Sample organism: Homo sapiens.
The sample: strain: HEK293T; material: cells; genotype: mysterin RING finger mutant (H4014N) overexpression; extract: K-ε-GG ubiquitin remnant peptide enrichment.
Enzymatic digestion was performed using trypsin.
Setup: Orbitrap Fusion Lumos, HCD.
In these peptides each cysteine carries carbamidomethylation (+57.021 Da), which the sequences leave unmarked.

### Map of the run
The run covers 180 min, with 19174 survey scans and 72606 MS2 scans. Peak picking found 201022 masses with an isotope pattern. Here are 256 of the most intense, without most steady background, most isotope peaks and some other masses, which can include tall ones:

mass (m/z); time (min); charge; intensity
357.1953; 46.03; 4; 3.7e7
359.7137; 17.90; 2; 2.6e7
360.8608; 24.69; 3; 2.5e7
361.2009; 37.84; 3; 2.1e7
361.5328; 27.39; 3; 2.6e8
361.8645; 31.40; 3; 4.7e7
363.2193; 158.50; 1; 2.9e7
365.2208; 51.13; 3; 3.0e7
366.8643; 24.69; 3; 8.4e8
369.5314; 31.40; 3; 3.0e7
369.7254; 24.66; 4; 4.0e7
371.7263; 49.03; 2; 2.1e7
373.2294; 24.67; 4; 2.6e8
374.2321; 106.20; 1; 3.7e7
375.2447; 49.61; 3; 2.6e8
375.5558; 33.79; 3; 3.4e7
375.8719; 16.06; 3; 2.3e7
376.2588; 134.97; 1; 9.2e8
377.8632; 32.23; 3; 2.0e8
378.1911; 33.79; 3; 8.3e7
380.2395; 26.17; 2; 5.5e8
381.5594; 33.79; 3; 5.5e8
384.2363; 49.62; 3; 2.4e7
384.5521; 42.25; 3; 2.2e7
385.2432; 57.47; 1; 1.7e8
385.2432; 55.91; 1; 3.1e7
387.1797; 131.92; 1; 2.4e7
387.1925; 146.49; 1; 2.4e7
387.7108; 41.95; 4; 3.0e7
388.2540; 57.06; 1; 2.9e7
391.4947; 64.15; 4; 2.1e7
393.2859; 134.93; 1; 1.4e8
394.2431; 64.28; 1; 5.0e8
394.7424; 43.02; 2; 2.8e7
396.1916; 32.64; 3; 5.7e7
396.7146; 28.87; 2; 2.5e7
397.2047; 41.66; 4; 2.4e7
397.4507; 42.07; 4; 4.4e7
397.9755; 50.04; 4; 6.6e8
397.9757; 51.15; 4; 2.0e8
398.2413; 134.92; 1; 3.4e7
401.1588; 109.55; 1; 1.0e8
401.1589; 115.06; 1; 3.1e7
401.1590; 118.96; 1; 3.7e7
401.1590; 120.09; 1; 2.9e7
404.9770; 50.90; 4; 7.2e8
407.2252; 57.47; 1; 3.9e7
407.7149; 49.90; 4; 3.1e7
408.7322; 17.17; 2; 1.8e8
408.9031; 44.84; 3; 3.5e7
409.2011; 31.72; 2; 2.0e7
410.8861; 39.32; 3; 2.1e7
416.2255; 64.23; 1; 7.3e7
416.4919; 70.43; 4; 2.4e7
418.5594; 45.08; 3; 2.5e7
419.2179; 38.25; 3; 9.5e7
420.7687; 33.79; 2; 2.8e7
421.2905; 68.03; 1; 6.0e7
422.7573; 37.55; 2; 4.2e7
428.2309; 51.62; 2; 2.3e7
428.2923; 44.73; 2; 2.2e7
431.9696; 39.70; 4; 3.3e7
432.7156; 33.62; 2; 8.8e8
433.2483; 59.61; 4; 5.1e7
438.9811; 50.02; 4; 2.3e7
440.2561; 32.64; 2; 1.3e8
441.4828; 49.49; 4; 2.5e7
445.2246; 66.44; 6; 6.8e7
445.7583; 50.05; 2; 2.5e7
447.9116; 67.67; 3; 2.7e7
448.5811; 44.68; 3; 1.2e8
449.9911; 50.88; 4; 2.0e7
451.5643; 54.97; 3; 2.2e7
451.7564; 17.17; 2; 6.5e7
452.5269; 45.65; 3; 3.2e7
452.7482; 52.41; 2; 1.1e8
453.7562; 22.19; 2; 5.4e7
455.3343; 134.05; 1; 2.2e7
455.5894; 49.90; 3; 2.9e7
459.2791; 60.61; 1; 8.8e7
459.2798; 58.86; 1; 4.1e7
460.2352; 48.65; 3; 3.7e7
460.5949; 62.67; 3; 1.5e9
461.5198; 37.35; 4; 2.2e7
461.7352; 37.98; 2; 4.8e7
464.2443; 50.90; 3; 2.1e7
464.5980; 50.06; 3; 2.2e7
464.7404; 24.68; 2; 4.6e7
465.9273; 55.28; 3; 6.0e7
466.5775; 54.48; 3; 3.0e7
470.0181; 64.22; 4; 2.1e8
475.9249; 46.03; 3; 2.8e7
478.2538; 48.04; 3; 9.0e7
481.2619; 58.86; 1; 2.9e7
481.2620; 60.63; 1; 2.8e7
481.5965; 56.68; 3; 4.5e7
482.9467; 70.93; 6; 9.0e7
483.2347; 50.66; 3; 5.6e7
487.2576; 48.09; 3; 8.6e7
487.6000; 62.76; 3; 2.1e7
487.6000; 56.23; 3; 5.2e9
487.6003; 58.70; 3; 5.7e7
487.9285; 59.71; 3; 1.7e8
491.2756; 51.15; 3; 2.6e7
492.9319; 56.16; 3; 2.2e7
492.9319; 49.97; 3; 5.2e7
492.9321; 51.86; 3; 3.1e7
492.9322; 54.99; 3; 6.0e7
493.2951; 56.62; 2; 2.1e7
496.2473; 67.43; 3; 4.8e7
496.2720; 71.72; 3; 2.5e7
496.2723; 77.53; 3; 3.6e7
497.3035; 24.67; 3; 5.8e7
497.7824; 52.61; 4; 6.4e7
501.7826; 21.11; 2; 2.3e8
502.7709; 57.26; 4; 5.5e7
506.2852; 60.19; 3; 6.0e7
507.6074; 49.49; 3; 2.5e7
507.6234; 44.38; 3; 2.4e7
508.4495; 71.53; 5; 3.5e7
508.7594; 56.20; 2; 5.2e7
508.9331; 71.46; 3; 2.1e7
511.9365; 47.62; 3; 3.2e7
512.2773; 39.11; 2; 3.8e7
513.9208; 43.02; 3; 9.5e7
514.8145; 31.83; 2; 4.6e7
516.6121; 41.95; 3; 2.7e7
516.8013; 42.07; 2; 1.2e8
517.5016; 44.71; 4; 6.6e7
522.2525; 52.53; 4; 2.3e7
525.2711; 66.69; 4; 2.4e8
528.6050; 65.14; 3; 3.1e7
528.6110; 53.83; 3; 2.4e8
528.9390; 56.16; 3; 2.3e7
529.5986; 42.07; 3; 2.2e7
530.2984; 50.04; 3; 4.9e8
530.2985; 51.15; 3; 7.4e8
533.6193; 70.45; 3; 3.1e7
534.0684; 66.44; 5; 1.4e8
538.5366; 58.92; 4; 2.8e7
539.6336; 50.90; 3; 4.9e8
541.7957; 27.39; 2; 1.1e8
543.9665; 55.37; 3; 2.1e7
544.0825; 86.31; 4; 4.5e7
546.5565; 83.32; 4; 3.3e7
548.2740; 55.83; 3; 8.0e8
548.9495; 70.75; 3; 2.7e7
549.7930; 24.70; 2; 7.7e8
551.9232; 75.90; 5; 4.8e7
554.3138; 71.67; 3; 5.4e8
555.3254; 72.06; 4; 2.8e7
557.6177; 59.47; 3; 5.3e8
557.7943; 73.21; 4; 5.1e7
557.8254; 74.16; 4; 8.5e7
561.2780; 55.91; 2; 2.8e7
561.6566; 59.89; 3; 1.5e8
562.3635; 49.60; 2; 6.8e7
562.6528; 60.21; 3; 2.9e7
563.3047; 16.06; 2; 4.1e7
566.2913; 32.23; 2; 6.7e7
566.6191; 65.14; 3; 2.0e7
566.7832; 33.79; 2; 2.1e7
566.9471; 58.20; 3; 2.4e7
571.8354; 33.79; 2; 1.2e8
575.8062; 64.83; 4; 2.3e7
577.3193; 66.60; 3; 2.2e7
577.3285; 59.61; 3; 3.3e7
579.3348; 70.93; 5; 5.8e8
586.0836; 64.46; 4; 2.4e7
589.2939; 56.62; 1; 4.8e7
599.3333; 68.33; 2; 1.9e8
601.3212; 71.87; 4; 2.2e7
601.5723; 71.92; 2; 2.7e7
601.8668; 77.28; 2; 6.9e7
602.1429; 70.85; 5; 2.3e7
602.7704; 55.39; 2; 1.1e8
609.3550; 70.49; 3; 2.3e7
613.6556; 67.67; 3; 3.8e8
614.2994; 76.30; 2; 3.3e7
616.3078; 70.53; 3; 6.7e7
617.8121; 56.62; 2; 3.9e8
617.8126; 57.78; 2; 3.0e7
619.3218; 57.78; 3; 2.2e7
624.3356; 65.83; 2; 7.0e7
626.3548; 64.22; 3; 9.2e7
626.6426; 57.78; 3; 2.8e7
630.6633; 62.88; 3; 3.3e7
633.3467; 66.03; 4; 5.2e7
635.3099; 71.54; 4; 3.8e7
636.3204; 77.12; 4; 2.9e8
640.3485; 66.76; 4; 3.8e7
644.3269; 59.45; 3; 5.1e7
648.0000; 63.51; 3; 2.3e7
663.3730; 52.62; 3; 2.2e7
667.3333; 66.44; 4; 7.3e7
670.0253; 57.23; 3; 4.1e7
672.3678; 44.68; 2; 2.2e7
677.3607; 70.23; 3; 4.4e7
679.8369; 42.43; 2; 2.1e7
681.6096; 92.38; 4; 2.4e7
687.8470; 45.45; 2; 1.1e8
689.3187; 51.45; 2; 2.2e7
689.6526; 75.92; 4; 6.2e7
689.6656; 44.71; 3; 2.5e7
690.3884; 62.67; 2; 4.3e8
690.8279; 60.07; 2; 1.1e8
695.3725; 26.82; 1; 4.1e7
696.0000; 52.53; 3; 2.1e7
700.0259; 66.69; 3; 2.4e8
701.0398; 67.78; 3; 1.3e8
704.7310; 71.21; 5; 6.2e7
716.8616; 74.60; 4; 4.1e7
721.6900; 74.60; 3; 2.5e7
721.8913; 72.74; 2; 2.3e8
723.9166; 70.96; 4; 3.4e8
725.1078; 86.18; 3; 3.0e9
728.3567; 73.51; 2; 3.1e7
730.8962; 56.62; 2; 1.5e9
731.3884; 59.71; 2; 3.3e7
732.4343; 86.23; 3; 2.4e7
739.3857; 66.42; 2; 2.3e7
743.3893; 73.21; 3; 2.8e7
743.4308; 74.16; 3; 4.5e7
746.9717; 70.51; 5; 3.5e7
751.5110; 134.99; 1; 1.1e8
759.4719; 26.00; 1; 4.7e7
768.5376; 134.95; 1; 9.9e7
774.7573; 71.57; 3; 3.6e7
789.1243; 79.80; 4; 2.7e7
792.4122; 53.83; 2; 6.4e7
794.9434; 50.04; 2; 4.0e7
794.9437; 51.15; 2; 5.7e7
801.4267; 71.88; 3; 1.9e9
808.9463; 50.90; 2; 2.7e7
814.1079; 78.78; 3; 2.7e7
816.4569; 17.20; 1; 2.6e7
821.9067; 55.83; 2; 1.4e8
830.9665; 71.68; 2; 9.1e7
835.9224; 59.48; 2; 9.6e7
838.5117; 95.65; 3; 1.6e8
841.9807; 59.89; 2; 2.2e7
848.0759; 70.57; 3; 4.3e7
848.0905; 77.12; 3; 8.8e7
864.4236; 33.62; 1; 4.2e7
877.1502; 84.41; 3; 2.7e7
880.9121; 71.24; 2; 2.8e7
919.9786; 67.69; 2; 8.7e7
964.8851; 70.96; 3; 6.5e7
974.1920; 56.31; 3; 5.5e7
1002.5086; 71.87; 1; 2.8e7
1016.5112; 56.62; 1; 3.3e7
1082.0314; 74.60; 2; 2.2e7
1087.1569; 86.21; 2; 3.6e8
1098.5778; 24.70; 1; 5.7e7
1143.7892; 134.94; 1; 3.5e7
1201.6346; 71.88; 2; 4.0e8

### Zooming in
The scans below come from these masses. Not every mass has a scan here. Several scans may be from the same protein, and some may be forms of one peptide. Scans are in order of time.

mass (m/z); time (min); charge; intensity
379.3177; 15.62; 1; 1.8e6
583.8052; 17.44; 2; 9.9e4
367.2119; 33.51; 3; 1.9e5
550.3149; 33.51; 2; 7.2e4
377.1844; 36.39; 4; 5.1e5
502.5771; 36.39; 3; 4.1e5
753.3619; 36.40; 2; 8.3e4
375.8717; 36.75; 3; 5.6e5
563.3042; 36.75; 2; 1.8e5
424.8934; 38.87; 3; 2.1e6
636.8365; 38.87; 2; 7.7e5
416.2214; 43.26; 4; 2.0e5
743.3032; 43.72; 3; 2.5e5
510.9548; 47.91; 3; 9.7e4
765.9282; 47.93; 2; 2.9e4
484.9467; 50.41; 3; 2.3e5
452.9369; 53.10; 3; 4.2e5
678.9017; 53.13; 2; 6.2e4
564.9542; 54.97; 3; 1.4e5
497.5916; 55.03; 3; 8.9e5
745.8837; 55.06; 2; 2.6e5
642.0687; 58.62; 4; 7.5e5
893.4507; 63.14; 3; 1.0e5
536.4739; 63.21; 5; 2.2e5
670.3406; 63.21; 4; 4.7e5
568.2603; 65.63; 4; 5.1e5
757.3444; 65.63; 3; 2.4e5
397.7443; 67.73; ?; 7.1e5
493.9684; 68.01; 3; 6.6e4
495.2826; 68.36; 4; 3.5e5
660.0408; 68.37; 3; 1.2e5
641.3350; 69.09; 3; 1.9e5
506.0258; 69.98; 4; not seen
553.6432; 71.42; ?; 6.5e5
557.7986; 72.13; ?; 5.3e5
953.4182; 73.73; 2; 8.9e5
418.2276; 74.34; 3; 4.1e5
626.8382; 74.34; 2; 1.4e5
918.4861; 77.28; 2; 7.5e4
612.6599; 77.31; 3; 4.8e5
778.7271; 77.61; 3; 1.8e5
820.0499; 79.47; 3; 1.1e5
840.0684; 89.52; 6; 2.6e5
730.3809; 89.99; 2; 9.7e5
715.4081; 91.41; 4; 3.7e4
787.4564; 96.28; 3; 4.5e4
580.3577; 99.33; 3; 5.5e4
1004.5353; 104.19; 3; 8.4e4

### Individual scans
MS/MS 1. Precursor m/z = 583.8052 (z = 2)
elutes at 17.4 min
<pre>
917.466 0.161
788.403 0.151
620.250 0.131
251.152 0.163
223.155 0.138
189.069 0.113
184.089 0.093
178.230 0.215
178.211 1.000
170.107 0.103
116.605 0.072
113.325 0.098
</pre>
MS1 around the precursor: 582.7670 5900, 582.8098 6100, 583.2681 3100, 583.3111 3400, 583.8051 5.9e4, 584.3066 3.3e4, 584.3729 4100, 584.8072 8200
Top hit: HLQGGEK[+114.0429]QR
Confidence: moderate, 80%
From: Cell cycle and apoptosis regulator protein 2 (CCAR2, Q8N163), if the peptide is right
Peak identities: a2 at 223.155, b2 at 251.152, y6 at 788.403

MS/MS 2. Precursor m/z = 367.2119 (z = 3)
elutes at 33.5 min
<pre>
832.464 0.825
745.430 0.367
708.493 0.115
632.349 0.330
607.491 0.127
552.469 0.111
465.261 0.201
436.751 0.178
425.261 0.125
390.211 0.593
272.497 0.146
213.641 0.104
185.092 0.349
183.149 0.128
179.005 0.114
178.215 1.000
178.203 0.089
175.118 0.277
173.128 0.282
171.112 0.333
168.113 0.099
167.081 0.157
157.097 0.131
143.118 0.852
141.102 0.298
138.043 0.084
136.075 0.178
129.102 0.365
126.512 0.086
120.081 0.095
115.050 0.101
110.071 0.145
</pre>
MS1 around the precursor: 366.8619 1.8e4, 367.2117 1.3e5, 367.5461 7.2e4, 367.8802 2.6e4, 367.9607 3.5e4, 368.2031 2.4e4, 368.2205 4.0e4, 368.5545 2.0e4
Top hit: VAPSLK[+114.0429]SQR
Confidence: very strong, 99%
From: Protein ERGIC-53 (LMAN1, P49257)
Peak identities: a2 at 143.118, int(PS-28) at 157.097, int(PS-18) at 167.081, b2 at 171.112, y1 at 175.118, int(PS) at 185.092, y3 at 390.211, y7^2 at 465.261, y4 at 632.349, y5 at 745.430, y6 at 832.464

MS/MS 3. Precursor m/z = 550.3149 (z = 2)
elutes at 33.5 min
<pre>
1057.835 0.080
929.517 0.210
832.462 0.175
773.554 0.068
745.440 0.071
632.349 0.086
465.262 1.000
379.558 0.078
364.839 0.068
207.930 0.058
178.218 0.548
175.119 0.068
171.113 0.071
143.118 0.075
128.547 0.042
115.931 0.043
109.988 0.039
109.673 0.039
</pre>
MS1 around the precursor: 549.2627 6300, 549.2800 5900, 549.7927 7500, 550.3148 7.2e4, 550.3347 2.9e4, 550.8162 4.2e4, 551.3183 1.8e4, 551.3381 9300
The same neutral mass as scan 2, in a different charge state and at about the same time. Shared peaks include that scan's b2, y1, y4, y6 and y7^2.
Top hit: VAPSLK[+114.0429]SQR
Confidence: very strong, 99%
From: Protein ERGIC-53 (LMAN1, P49257)
Peak identities: a2 at 143.118, b2 at 171.113, y1 at 175.119, y7^2 at 465.262, y4 at 632.349, y6 at 832.462, y7 at 929.517

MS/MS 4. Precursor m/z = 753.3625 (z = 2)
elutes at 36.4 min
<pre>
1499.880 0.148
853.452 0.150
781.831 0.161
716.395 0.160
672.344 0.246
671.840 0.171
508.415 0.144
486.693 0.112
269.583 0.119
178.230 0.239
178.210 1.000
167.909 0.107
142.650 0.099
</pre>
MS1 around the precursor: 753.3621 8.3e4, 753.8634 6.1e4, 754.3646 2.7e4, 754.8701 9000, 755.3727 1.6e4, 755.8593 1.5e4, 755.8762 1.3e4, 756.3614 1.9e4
Top hit: YSCK[+114.0429]HEEVIAR
Confidence: strong, 90%
From: Peptide-N(4)-(N-acetyl-beta-glucosaminyl)asparagine amidase (NGLY1, Q96IV0)
Peak identities: y10^2 at 671.840, y10^2+i at 672.344, y6 at 716.395, y7 at 853.452

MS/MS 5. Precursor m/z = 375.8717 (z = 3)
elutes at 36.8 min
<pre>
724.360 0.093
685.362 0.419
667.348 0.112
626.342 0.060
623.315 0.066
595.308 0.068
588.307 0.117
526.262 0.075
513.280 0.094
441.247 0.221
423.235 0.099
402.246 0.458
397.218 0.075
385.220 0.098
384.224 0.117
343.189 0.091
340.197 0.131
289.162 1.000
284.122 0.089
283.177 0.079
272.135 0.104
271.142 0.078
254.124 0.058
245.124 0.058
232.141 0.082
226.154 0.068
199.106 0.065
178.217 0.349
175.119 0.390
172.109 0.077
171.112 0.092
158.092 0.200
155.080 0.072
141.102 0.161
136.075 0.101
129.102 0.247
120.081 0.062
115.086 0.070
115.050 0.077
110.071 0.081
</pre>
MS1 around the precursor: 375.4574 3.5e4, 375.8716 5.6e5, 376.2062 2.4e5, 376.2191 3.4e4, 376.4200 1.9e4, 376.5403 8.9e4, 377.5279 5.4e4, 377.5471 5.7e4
Top hit: TPK[+114.0429]PGELGGR
Confidence: very strong, 99%
From: Peptide-N(4)-(N-acetyl-beta-glucosaminyl)asparagine amidase (NGLY1, Q96IV0)
Peak identities: int(GG) at 115.050, int(PG) at 155.080, y1-17 at 158.092, a2 at 171.112, y1 at 175.119, b2 at 199.106, y2 at 232.141, y3-17 at 272.135, int(PGE) at 284.122, y3 at 289.162, int(PK[+114.0429]) at 340.197, y7^2 at 343.189, y4-17 at 385.220, int(K[+114.0429]PG) at 397.218, y4 at 402.246, b3-18 at 423.235, b3 at 441.247, y5-18 at 513.280, int(K[+114.0429]PGE) at 526.262, y6 at 588.307, int(PK[+114.0429]PGE) at 623.315, y7-18 at 667.348, y7 at 685.362, b6 at 724.360

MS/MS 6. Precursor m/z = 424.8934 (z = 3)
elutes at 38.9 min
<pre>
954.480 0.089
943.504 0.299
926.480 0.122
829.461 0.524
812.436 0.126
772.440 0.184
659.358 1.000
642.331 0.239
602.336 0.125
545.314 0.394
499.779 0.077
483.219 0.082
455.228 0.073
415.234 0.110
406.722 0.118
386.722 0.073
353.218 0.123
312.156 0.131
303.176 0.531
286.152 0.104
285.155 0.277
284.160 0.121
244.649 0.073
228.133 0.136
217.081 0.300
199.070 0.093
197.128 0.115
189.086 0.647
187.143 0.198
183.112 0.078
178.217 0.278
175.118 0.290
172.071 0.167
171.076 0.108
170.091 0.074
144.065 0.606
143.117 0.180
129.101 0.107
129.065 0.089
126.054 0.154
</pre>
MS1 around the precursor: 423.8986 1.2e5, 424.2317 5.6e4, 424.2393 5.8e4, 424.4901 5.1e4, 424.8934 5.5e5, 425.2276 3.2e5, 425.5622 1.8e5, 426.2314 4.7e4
Top hit: DTINGLNK[+114.0429]QR
Confidence: very strong, 99%
From: Peptide-N(4)-(N-acetyl-beta-glucosaminyl)asparagine amidase (NGLY1, Q96IV0)
Peak identities: int(NG) at 172.071, y1 at 175.118, a2 at 189.086, b2-18 at 199.070, b2 at 217.081, int(IN) at 228.133, int(ING) at 285.155, y2-17 at 286.152, y2 at 303.176, b3-18 at 312.156, y5^2 at 386.722, y6-17^2 at 406.722, y6^2 at 415.234, b5-18 at 483.219, y3 at 545.314, y4-17 at 642.331, y4 at 659.358, y5 at 772.440, y6-17 at 812.436, y6 at 829.461, y7-17 at 926.480, y7 at 943.504

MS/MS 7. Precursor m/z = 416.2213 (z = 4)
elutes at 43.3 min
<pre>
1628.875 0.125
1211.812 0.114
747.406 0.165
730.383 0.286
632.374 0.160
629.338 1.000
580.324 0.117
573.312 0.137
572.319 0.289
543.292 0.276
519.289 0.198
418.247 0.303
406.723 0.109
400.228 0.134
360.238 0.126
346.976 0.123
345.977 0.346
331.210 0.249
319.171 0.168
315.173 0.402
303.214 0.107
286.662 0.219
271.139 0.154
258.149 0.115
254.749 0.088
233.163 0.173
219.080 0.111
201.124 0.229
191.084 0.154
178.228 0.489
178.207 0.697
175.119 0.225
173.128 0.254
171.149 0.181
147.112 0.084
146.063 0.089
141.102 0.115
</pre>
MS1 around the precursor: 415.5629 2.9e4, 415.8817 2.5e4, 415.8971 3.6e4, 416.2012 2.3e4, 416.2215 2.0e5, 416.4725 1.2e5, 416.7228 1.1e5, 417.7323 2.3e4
Top hit: not identified

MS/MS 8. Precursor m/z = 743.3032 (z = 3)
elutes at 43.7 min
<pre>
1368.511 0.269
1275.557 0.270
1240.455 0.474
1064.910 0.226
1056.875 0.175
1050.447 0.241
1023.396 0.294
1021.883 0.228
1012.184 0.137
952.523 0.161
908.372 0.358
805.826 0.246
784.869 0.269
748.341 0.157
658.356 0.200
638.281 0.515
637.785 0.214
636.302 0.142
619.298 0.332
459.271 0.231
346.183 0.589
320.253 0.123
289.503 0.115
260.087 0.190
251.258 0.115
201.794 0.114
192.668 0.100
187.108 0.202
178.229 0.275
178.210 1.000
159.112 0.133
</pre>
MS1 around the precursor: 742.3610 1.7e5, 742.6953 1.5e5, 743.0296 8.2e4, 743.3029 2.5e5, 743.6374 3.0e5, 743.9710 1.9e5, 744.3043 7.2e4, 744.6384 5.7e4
Top hit: VSGDMQK[+114.0429]QGCDCECLGGGR
Confidence: very strong, 99%
From: 14 kDa phosphohistidine phosphatase (PHPT1, Q9NRX4)
Peak identities: a2 at 159.112, b2 at 187.108, int(SGD) at 260.087, y4 at 346.183, y5 at 459.271, y6 at 619.298, y7 at 748.341, y13^2 at 805.826, y8 at 908.372, y9 at 1023.396, y18^2 at 1064.910, y11 at 1240.455, y12 at 1368.511

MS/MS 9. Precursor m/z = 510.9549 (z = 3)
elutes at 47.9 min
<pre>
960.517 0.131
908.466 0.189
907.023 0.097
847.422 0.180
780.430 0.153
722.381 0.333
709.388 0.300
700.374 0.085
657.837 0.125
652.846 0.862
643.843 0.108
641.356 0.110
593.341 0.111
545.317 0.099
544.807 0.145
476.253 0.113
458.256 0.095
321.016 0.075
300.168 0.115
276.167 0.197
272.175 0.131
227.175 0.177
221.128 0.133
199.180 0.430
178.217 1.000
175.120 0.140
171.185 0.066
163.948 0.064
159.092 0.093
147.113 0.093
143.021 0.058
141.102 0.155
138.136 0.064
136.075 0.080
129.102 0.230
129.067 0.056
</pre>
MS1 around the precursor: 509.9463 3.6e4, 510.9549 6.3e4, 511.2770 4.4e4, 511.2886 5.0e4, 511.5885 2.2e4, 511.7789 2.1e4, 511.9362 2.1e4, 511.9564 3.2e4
Top hit: ILTDKLK[+114.0429]EAETR
Confidence: very strong, 98%
From: Isoform 2 of Tropomyosin alpha-3 chain (TPM3, P06753-2) (or a close relative)
Peak identities: y1 at 175.120, a2 at 199.180, b2 at 227.175, y2 at 276.167, y4 at 476.253, y8^2 at 544.807, y10-18^2 at 643.843, y10^2 at 652.846, y11-18^2 at 700.374, y11^2 at 709.388, y6 at 847.422, y7 at 960.517

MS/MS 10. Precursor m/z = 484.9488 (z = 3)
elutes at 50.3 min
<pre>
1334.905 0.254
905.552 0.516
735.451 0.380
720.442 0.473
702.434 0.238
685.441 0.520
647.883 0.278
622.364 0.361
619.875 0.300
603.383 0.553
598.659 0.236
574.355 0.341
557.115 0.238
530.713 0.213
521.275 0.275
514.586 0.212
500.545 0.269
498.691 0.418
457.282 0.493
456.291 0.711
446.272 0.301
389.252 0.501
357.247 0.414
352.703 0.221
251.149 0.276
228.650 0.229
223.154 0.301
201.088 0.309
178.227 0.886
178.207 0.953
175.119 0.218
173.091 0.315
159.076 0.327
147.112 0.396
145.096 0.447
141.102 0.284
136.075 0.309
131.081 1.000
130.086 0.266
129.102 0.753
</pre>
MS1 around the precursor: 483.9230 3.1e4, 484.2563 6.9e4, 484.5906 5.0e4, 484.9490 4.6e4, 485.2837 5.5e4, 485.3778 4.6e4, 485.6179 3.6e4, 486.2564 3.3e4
Top hit: SAFK[+114.0429]AVLHQPLK
Confidence: very strong, 99%
From: Protein transport protein Sec24D (SEC24D, O94855)
Peak identities: y1-18 at 129.102, y1-17 at 130.086, a2 at 131.081, y1 at 147.112, b2 at 159.076, y3 at 357.247, y9^2 at 574.355, y5 at 622.364, y10^2 at 647.883, y6 at 735.451, y8 at 905.552

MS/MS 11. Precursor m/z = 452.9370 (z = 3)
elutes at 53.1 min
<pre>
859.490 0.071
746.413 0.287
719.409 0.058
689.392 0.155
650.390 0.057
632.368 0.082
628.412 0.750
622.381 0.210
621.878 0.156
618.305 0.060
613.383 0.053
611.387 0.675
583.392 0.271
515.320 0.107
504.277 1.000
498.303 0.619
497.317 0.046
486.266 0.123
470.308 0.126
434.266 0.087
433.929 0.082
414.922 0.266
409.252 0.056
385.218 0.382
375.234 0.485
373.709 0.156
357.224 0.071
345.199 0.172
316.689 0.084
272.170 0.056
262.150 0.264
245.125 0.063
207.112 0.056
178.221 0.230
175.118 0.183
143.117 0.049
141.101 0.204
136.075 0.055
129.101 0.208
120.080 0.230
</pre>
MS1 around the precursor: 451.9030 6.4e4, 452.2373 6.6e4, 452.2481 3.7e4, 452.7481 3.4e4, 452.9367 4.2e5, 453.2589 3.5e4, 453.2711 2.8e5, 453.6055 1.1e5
Top hit: RVELLK[+114.0429]ELSR
Confidence: very strong, 99%
From: DNA replication licensing factor MCM4 (MCM4, P33991)
Peak identities: b2-17^2 at 120.080, y1 at 175.118, y2-17 at 245.125, y2 at 262.150, a3 at 357.224, y5^2 at 373.709, y3 at 375.234, b3 at 385.218, a4 at 470.308, y4-18 at 486.266, b4 at 498.303, y4 at 504.277, a5 at 583.392, b5 at 611.387, y5 at 746.413, y6 at 859.490

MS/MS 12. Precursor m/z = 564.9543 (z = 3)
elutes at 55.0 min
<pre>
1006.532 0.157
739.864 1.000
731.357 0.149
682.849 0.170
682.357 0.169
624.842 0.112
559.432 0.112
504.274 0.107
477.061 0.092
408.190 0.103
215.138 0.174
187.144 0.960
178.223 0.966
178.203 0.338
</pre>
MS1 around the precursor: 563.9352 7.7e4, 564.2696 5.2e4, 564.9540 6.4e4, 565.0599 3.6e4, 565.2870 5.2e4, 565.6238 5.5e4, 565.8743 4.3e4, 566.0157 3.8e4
Top hit: TIDDLEDKLK[+114.0429]CTK
Confidence: weak, 45%
Also possible: TIDDLEDK[+114.0429]LKCTK - weak, 40%
From: Isoform 2 of Tropomyosin alpha-3 chain (TPM3, P06753-2)
Peak identities for the leading candidate: a2 at 187.144, b2 at 215.138, y3 at 408.190, y9^2 at 624.842, y10^2 at 682.357, y11-17^2 at 731.357, y11^2 at 739.864, y7 at 1006.532

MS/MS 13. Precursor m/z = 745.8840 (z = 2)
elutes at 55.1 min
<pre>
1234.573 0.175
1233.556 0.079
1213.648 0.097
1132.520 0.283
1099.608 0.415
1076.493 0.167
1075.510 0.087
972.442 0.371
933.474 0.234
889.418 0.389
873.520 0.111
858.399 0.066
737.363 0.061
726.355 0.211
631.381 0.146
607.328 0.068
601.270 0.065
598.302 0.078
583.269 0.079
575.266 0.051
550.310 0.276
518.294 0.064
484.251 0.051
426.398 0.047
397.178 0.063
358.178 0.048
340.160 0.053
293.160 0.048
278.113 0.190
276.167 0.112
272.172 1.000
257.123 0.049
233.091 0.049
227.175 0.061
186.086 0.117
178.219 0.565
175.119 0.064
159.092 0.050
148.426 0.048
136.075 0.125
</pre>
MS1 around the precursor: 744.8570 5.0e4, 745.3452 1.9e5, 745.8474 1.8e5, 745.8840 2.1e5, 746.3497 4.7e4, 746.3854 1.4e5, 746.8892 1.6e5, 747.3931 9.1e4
Top hit: YNNPEK[+114.0429]LLETR
Confidence: very strong, 99%
From: Peptide-N(4)-(N-acetyl-beta-glucosaminyl)asparagine amidase (NGLY1, Q96IV0)
Peak identities: imm Y at 136.075, y1 at 175.119, y2 at 276.167, b2 at 278.113, y4 at 518.294, y8^2 at 550.310, y9^2 at 607.328, y5 at 631.381, parent-17^2 at 737.363, y6 at 873.520, y8 at 1099.608, y9 at 1213.648
Looks chimeric with: GGAATGWYGANPDPR, 2+, precursor 745.34. Ions: b3 at 186.086, b4 at 257.123, y2 at 272.172, y4 at 484.251, b7 at 601.270, y7 at 726.355, y8 at 889.418, y10 at 1132.520

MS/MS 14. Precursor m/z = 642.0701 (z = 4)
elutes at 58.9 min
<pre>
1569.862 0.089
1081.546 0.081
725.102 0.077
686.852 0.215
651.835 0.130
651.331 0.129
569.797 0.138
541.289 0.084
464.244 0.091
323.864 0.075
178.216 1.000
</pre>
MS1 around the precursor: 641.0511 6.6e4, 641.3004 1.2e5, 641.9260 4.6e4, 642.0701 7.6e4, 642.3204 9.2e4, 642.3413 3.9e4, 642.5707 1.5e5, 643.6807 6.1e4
Top hit: K[+114.0429]IHVYGYSMAYGPAQHAISTEK
Confidence: weak, 60%
From: 14 kDa phosphohistidine phosphatase (PHPT1, Q9NRX4), if the peptide is right
Peak identities: y4 at 464.244, y10^2 at 541.289, y11^2 at 569.797, y12^2 at 651.331, y12^2+i at 651.835, y13^2 at 686.852

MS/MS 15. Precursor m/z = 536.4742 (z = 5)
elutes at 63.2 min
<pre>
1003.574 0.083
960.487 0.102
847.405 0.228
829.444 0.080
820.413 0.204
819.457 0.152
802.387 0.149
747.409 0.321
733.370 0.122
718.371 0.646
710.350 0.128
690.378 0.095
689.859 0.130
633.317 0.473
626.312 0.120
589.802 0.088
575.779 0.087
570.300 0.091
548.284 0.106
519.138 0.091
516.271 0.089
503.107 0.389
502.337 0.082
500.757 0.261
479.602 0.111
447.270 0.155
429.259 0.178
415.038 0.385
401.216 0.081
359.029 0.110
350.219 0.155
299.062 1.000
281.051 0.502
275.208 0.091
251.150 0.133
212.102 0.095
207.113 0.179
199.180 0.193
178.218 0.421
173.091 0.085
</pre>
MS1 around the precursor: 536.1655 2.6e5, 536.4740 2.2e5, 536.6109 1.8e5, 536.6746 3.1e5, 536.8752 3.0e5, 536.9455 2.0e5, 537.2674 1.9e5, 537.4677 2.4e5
Top hit: IHVYGYSMAYGPAQHAISTEK[+114.0429]IK
Confidence: strong, 85%
Also possible: IHVYGYSMAYGPAQHAISTEKIK[+114.0429] - very weak, 5%
From: 14 kDa phosphohistidine phosphatase (PHPT1, Q9NRX4)
Peak identities for the leading candidate: b2 at 251.150, b3 at 350.219, y12^3 at 479.602, y3 at 502.337, b5 at 570.300, b6 at 733.370, y13^2 at 747.409, b7-18 at 802.387, y6 at 819.457, b7 at 820.413, y8 at 1003.574

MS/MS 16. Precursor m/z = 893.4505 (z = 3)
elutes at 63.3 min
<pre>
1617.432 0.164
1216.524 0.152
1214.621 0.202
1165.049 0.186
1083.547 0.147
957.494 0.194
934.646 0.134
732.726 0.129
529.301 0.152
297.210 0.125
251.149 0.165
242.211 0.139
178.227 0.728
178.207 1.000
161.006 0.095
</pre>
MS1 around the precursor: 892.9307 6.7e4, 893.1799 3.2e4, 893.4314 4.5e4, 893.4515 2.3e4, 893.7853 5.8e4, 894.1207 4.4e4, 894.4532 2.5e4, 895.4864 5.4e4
Top hit: IHVYGYSMAYGPAQHAISTEK[+114.0429]IK
Confidence: weak, 50%
Also possible: IHVYGYSMAYGPAQHAISTEKIK[+114.0429] - very weak, 10%
From: 14 kDa phosphohistidine phosphatase (PHPT1, Q9NRX4), if the peptide is right
Peak identities for the leading candidate: b2 at 251.149, y19^2 at 1083.547, y20^2 at 1165.049, y21^2 at 1214.621

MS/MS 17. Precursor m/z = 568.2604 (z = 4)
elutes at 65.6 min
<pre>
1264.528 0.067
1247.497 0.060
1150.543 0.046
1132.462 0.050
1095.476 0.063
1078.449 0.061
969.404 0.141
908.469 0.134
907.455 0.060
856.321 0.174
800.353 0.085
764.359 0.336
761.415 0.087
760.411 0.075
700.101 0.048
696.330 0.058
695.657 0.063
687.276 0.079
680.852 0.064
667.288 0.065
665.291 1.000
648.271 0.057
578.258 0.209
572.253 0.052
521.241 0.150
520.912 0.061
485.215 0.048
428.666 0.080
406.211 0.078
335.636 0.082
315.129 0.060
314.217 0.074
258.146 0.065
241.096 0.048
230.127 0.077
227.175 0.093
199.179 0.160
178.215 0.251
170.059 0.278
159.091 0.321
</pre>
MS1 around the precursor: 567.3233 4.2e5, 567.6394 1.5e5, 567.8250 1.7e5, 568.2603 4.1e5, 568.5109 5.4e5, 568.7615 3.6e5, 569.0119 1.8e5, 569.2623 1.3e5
Top hit: WAEYHADIYDK[+114.0429]VSGDMQK
Confidence: strong, 90%
From: 14 kDa phosphohistidine phosphatase (PHPT1, Q9NRX4)
Peak identities: imm W at 159.091, a2 at 230.127, y2-17 at 258.146, y3 at 406.211, y4 at 521.241, y5 at 578.258, y6-17 at 648.271, y6 at 665.291, y7 at 764.359, b10 at 1264.528

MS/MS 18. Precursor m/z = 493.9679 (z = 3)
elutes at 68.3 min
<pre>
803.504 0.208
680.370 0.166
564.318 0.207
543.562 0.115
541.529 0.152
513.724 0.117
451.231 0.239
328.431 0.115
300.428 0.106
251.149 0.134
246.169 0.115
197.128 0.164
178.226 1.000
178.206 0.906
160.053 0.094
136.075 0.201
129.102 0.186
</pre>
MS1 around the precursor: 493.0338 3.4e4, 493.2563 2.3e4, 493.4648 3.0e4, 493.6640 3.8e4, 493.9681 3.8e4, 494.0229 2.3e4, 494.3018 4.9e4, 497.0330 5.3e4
Top hit: HLEAILTK[+114.0429]ISLK
Confidence: strong, 85%
From: HEAT repeat-containing protein 1 (HEATR1, Q9H583)
Peak identities: y1-18 at 129.102, b2 at 251.149, b4 at 451.231, b5 at 564.318, y6 at 803.504

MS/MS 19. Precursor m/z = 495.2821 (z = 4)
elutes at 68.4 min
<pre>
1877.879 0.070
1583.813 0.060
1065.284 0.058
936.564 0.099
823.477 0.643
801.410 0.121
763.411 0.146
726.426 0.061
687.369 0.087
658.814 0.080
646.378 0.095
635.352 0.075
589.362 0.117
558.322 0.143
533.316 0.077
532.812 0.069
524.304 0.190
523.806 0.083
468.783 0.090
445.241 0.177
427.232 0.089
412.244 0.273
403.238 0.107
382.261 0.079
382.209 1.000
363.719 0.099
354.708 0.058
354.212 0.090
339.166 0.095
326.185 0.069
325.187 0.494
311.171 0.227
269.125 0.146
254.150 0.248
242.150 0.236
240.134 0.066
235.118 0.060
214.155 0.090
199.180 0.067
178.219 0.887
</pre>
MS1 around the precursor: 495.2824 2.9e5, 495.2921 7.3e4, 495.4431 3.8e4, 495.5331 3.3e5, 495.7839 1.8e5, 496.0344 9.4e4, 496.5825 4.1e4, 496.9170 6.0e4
Top hit: K[+114.0429]TTIENIQLPHTLLSR
Confidence: very strong, 99%
From: DNA replication licensing factor MCM4 (MCM4, P33991)
Peak identities: b2-18 at 326.185, y6-18^2 at 354.708, y6^2 at 363.719, y7-18^2 at 403.238, y7^2 at 412.244, b3-18 at 427.232, b3 at 445.241, y8^2 at 468.783, y9-18^2 at 523.806, y9-17^2 at 524.304, y9^2 at 532.812, y9^2+i at 533.316, b4 at 558.322, y5 at 589.362, y11^2 at 646.378, b5 at 687.369, y6 at 726.426, b6 at 801.410, y7 at 823.477, y8 at 936.564

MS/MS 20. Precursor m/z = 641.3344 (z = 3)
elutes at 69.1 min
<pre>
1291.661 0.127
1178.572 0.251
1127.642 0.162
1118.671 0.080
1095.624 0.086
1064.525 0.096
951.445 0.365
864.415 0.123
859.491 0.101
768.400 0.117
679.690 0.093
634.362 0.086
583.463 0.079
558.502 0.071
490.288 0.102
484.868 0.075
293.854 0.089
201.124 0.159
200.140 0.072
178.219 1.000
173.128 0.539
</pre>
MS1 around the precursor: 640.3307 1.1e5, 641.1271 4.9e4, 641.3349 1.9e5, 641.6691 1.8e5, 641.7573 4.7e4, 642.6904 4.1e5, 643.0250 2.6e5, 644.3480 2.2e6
Top hit: SLSTK[+114.0429]INLSDMQTEIK
Confidence: strong, 90%
From: Vesicle-trafficking protein SEC22a (SEC22A, Q96IW7)
Peak identities: a2 at 173.128, b2 at 201.124, y4 at 490.288, y7 at 864.415, y8 at 951.445, y9 at 1064.525, y10 at 1178.572, y11 at 1291.661

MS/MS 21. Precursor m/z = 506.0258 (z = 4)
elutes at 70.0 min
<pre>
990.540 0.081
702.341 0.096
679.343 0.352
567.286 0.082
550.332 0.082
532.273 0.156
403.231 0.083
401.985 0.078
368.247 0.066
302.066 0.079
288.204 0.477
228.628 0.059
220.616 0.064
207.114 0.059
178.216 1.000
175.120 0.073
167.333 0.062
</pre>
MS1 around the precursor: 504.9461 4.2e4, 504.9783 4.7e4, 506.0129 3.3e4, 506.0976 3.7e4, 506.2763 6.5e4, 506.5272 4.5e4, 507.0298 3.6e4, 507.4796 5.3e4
Top hit: GKTPALK[+114.0429]YQQLFEDIR
Confidence: weak, 50%
Also possible: GK[+114.0429]TPALKYQQLFEDIR - weak, 40%
From: DNA replication licensing factor MCM4 (MCM4, P33991)
Peak identities for the leading candidate: y1 at 175.120, y2 at 288.204, y3 at 403.231, y4 at 532.273, b6-18 at 550.332, y5 at 679.343

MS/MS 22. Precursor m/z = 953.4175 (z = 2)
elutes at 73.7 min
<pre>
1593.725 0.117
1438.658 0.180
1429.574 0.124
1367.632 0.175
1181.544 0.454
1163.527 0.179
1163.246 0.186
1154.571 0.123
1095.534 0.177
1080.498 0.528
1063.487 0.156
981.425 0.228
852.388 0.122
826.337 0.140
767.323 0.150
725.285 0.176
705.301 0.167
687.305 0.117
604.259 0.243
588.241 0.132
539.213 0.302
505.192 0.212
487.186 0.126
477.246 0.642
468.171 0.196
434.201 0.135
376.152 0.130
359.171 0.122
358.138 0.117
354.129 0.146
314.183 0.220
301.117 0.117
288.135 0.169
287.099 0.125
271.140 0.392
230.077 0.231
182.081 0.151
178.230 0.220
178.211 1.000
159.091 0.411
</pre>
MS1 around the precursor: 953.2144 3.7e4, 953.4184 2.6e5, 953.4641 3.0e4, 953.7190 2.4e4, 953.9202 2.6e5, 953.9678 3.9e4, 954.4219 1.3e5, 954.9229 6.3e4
Top hit: AK[+114.0429]YPDYEVTWANDGY
Confidence: very strong, 99%
From: 14 kDa phosphohistidine phosphatase (PHPT1, Q9NRX4)
Peak identities: imm W at 159.091, y1 at 182.081, int(ND) at 230.077, int(NDG) at 287.099, int(TW) at 288.135, b2 at 314.183, y3 at 354.129, int(ANDG) at 358.138, int(TWA) at 359.171, int(YPD) at 376.152, y4 at 468.171, b3 at 477.246, int(PDYE) at 505.192, y5 at 539.213, int(PDYEV) at 604.259, y6 at 725.285, y7 at 826.337, b6 at 852.388, b7 at 981.425, b8 at 1080.498, b9-18 at 1163.527, b9 at 1181.544, b10 at 1367.632, y12 at 1429.574, b11 at 1438.658

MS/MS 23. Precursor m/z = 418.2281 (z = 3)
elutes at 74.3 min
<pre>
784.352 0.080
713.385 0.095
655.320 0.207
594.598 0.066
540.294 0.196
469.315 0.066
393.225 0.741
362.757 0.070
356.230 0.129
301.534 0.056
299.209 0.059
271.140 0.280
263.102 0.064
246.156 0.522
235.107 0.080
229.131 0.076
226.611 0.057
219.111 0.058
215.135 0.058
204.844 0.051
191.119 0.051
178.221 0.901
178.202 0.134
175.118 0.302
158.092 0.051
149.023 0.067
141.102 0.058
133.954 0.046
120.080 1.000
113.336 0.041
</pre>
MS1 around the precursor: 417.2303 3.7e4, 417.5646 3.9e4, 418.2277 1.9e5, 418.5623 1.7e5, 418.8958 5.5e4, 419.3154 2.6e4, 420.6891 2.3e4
Top hit: LK[+114.0429]LEDFFAR
Confidence: very strong, 99%
From: Glucose-6-phosphate 1-dehydrogenase (G6PD, P11413)
Peak identities: imm F at 120.080, y1-17 at 158.092, y1 at 175.118, int(FA-28) at 191.119, int(FA) at 219.111, y2-17 at 229.131, int(DF-28) at 235.107, y2 at 246.156, int(DF) at 263.102, b2 at 356.230, y3 at 393.225, b3 at 469.315, y4 at 540.294, y5 at 655.320, b5 at 713.385, y6 at 784.352

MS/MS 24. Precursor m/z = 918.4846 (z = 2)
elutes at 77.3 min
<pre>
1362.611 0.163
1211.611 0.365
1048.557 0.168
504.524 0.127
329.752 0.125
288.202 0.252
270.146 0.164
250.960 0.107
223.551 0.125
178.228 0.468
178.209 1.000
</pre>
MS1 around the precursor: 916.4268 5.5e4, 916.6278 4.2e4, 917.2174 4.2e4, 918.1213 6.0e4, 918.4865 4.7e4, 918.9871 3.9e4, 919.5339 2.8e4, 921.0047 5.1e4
Top hit: TPALK[+114.0429]YQQLFEDIR
Confidence: strong, 90%
From: DNA replication licensing factor MCM4 (MCM4, P33991)
Peak identities: b3 at 270.146, y2 at 288.202, y8 at 1048.557, y9 at 1211.611

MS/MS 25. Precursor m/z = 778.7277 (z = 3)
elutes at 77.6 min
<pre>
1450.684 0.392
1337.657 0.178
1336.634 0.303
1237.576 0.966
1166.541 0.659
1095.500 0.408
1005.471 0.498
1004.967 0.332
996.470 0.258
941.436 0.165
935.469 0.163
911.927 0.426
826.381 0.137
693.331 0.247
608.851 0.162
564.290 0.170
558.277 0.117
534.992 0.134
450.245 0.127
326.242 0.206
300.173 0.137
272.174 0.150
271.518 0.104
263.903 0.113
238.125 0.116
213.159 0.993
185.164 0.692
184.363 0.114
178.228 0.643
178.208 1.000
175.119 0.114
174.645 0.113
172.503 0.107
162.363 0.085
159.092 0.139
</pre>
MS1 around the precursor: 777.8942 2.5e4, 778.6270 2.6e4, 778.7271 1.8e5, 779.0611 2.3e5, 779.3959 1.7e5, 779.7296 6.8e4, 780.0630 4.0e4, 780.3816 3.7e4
Top hit: LVIWGTDVNVAACK[+114.0429]ENFQR
Confidence: very strong, 99%
From: DNA replication licensing factor MCM4 (MCM4, P33991)
Peak identities: imm W at 159.092, y1 at 175.119, a2 at 185.164, b2 at 213.159, b3 at 326.242, y3 at 450.245, y4 at 564.290, y5 at 693.331, y15^2 at 911.927, y6 at 935.469, y16^2 at 1004.967, y16^2+i at 1005.471, y7 at 1095.500, y8 at 1166.541, y9 at 1237.576, y10 at 1336.634, y11 at 1450.684

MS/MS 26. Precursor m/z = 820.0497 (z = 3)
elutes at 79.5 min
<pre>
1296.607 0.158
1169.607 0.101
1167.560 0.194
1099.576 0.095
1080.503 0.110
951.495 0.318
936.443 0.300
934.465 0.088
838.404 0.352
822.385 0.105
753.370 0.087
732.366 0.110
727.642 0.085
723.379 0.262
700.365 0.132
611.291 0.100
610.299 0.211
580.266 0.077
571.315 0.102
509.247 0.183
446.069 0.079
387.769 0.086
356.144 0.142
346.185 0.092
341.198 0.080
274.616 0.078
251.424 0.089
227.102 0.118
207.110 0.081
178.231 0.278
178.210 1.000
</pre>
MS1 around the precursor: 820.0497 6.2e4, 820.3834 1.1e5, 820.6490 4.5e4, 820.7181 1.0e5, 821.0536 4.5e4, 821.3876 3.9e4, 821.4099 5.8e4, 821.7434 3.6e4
Top hit: K[+114.0429]PGMFFNPEESELDLTYGNR
Confidence: very strong, 99%
From: Glucose-6-phosphate 1-dehydrogenase (G6PD, P11413)
Peak identities: int(PE) at 227.102, y3 at 346.185, int(PEE) at 356.144, y4 at 509.247, y5 at 610.299, y6 at 723.379, b6 at 822.385, y7 at 838.404, y8-17 at 934.465, b7 at 936.443, y8 at 951.495, y10 at 1167.560, y11 at 1296.607

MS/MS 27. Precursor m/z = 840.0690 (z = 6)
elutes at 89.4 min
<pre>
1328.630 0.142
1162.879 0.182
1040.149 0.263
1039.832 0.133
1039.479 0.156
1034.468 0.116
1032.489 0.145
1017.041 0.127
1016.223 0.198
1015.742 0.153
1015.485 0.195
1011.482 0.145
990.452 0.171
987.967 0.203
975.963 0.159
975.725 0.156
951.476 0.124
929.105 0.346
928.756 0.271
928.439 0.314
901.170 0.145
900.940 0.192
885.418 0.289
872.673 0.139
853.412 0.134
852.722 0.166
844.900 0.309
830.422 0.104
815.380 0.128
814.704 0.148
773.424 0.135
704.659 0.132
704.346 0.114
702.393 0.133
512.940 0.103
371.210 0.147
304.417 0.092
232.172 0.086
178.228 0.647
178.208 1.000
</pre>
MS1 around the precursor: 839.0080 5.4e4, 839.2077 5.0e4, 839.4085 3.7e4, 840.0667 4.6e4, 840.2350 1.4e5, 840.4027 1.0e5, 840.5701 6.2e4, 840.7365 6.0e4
Top hit: unknown

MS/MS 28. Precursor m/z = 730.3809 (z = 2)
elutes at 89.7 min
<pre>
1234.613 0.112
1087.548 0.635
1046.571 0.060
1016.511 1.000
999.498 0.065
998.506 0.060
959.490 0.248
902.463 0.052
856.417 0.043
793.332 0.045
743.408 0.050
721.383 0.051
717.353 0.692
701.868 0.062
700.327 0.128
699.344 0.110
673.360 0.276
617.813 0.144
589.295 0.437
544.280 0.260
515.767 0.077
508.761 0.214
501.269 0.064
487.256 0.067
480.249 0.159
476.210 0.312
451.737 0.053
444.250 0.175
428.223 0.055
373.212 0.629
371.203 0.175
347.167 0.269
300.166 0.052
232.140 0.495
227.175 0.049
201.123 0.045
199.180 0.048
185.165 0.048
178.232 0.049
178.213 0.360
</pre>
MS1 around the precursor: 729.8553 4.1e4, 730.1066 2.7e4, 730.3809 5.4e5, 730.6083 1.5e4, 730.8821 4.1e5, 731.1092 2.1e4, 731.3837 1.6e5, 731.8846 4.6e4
Top hit: unassigned

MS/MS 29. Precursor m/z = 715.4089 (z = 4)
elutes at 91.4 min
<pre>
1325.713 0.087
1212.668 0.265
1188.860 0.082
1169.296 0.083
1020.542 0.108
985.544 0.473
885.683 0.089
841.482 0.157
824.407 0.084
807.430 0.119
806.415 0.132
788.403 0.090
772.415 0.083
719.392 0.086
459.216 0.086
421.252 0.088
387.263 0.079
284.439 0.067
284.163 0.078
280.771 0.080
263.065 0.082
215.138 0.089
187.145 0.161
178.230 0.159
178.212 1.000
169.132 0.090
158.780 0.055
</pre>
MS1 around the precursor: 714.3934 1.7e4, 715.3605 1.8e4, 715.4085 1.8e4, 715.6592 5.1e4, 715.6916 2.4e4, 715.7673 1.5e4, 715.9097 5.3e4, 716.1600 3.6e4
Top hit: HQLASISSPVVTSLLINLGSPVK[+114.0429]EVR
Confidence: weak, 60%
From: HEAT repeat-containing protein 1 (HEATR1, Q9H583), if the peptide is right
Peak identities: int(SPV) at 284.163, y6^2 at 421.252, b7-18 at 719.392, b8-18 at 806.415, y6 at 841.482, y8 at 985.544, b10 at 1020.542, y10 at 1212.668

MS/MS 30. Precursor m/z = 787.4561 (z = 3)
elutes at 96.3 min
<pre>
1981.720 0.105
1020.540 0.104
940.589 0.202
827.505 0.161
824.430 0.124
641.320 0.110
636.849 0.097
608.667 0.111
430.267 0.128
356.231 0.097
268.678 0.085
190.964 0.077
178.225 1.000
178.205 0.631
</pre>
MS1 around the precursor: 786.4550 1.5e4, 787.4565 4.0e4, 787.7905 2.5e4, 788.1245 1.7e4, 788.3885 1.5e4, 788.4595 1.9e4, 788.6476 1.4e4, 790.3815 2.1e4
Top hit: HQLASISSPVVTSLLINLGSPVK
Confidence: weak, 60%
From: HEAT repeat-containing protein 1 (HEATR1, Q9H583), if the peptide is right
Peak identities: y4 at 430.267, b8 at 824.430, y8 at 827.505, y9 at 940.589, b10 at 1020.540

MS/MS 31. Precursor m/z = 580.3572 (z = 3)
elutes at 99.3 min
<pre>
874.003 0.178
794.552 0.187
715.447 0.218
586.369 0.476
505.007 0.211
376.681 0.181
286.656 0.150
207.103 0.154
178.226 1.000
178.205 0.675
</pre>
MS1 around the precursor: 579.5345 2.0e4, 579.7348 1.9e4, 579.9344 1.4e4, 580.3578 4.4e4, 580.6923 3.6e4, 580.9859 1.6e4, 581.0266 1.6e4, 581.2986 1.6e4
Top hit: FLK[+114.0429]LVPDLLAIVQR
Confidence: weak, 60%
From: HEAT repeat-containing protein 1 (HEATR1, Q9H583), if the peptide is right
Peak identities: y5 at 586.369, b5 at 715.447

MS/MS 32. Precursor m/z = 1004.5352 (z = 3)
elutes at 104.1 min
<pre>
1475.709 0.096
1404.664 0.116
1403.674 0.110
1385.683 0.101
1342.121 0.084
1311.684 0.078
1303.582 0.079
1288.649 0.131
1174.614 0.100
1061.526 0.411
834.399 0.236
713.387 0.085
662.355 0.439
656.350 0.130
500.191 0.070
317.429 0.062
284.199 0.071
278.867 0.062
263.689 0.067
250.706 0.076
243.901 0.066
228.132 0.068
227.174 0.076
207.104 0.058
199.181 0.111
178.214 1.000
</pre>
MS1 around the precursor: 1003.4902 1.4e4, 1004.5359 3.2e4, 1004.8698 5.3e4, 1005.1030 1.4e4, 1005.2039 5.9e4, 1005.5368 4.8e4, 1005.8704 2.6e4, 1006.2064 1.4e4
Top hit: LIGVANQK[+114.0429]MIELLADNINLGDPSSMLK
Confidence: strong, 90%
From: HEAT repeat-containing protein 1 (HEATR1, Q9H583)
Peak identities: a2 at 199.181, b2 at 227.174, int(NI) at 228.132, b3 at 284.199, b11^2 at 656.350, y6 at 662.355, y8 at 834.399, y10 at 1061.526, y11 at 1174.614, y12 at 1288.649, b11 at 1311.684, y13-18 at 1385.683, y13 at 1403.674

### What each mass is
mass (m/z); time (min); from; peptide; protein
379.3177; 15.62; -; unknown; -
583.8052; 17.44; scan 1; HLQGGEK[+114.0429]QR (uncertain); CCAR2, if the peptide is right
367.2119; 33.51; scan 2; VAPSLK[+114.0429]SQR; LMAN1
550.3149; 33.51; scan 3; VAPSLK[+114.0429]SQR; LMAN1
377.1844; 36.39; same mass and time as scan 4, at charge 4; YSCK[+114.0429]HEEVIAR; NGLY1
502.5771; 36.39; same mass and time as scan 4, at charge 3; YSCK[+114.0429]HEEVIAR; NGLY1
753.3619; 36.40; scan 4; YSCK[+114.0429]HEEVIAR; NGLY1
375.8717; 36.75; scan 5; TPK[+114.0429]PGELGGR; NGLY1
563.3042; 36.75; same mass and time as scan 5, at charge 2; TPK[+114.0429]PGELGGR; NGLY1
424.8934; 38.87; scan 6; DTINGLNK[+114.0429]QR; NGLY1
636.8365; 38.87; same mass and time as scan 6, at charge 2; DTINGLNK[+114.0429]QR; NGLY1
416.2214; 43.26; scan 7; unknown; -
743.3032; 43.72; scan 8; VSGDMQK[+114.0429]QGCDCECLGGGR; PHPT1
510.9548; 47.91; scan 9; ILTDKLK[+114.0429]EAETR; TPM3 (or a close relative)
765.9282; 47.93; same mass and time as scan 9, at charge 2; ILTDKLK[+114.0429]EAETR; TPM3 (or a close relative)
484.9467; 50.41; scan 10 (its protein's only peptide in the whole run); SAFK[+114.0429]AVLHQPLK; SEC24D (rests on one peptide)
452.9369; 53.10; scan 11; RVELLK[+114.0429]ELSR; MCM4
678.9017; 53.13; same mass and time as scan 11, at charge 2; RVELLK[+114.0429]ELSR; MCM4
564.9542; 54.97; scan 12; TIDDLEDKLK[+114.0429]CTK (site uncertain); TPM3
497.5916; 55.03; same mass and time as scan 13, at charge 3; YNNPEK[+114.0429]LLETR; NGLY1
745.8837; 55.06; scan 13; YNNPEK[+114.0429]LLETR; NGLY1
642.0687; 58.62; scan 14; K[+114.0429]IHVYGYSMAYGPAQHAISTEK (uncertain); PHPT1, if the peptide is right
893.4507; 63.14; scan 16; IHVYGYSMAYGPAQHAISTEK[+114.0429]IK (uncertain); PHPT1, if the peptide is right
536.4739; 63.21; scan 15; IHVYGYSMAYGPAQHAISTEK[+114.0429]IK (site uncertain); PHPT1
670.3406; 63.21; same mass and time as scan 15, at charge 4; IHVYGYSMAYGPAQHAISTEK[+114.0429]IK (site uncertain); PHPT1
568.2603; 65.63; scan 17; WAEYHADIYDK[+114.0429]VSGDMQK; PHPT1
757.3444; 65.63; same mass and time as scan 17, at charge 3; WAEYHADIYDK[+114.0429]VSGDMQK; PHPT1
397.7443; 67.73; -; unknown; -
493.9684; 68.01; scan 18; HLEAILTK[+114.0429]ISLK; HEATR1
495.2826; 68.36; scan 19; K[+114.0429]TTIENIQLPHTLLSR; MCM4
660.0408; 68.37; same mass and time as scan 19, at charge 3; K[+114.0429]TTIENIQLPHTLLSR; MCM4
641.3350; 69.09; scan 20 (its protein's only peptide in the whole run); SLSTK[+114.0429]INLSDMQTEIK; SEC22A (rests on one peptide)
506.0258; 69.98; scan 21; GKTPALK[+114.0429]YQQLFEDIR (site uncertain); MCM4
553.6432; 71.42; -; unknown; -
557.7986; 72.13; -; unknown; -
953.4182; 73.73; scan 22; AK[+114.0429]YPDYEVTWANDGY; PHPT1
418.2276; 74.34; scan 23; LK[+114.0429]LEDFFAR; G6PD
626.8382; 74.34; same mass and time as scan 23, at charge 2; LK[+114.0429]LEDFFAR; G6PD
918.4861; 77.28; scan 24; TPALK[+114.0429]YQQLFEDIR; MCM4
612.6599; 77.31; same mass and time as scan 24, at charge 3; TPALK[+114.0429]YQQLFEDIR; MCM4
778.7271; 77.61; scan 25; LVIWGTDVNVAACK[+114.0429]ENFQR; MCM4
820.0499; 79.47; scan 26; K[+114.0429]PGMFFNPEESELDLTYGNR; G6PD
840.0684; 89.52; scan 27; unknown; -
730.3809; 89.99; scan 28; unknown; -
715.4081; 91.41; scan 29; HQLASISSPVVTSLLINLGSPVK[+114.0429]EVR (uncertain); HEATR1, if the peptide is right
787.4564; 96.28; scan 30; HQLASISSPVVTSLLINLGSPVK (uncertain); HEATR1, if the peptide is right
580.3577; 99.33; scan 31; FLK[+114.0429]LVPDLLAIVQR (uncertain); HEATR1, if the peptide is right
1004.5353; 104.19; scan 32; LIGVANQK[+114.0429]MIELLADNINLGDPSSMLK; HEATR1

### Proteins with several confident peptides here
- Scans 4, 5, 6 and 13: 4 peptides of Peptide-N(4)-(N-acetyl-beta-glucosaminyl)asparagine amidase (NGLY1, Q96IV0). These scans cover residues 295-305, 391-401, 412-421 and 449-458 of its 654 residues.
- Scans 8, 15, 17 and 22: 4 peptides of 14 kDa phosphohistidine phosphatase (PHPT1, Q9NRX4). These scans cover residues 49-78 and 88-125 of its 125 residues. Scans 14 and 16 may belong here too.
- Scans 9 and 12: 2 peptides of Isoform 2 of Tropomyosin alpha-3 chain (TPM3, P06753-2). These scans cover residues 191-202 and 216-228 of its 248 residues. 1 of the peptides could also come from a close relative.
- Scans 11, 19, 21, 24 and 25: 5 peptides of DNA replication licensing factor MCM4 (MCM4, P33991). These scans cover residues 150-168, 445-454, 628-643 and 813-828 of its 863 residues.
- Scans 18 and 32: 2 peptides of HEAT repeat-containing protein 1 (HEATR1, Q9H583). These scans cover residues 378-389 and 656-682 of its 2144 residues. Scans 29, 30 and 31 may belong here too.
- Scans 23 and 26: 2 peptides of Glucose-6-phosphate 1-dehydrogenase (G6PD, P11413). These scans cover residues 96-104 and 408-427 of its 515 residues.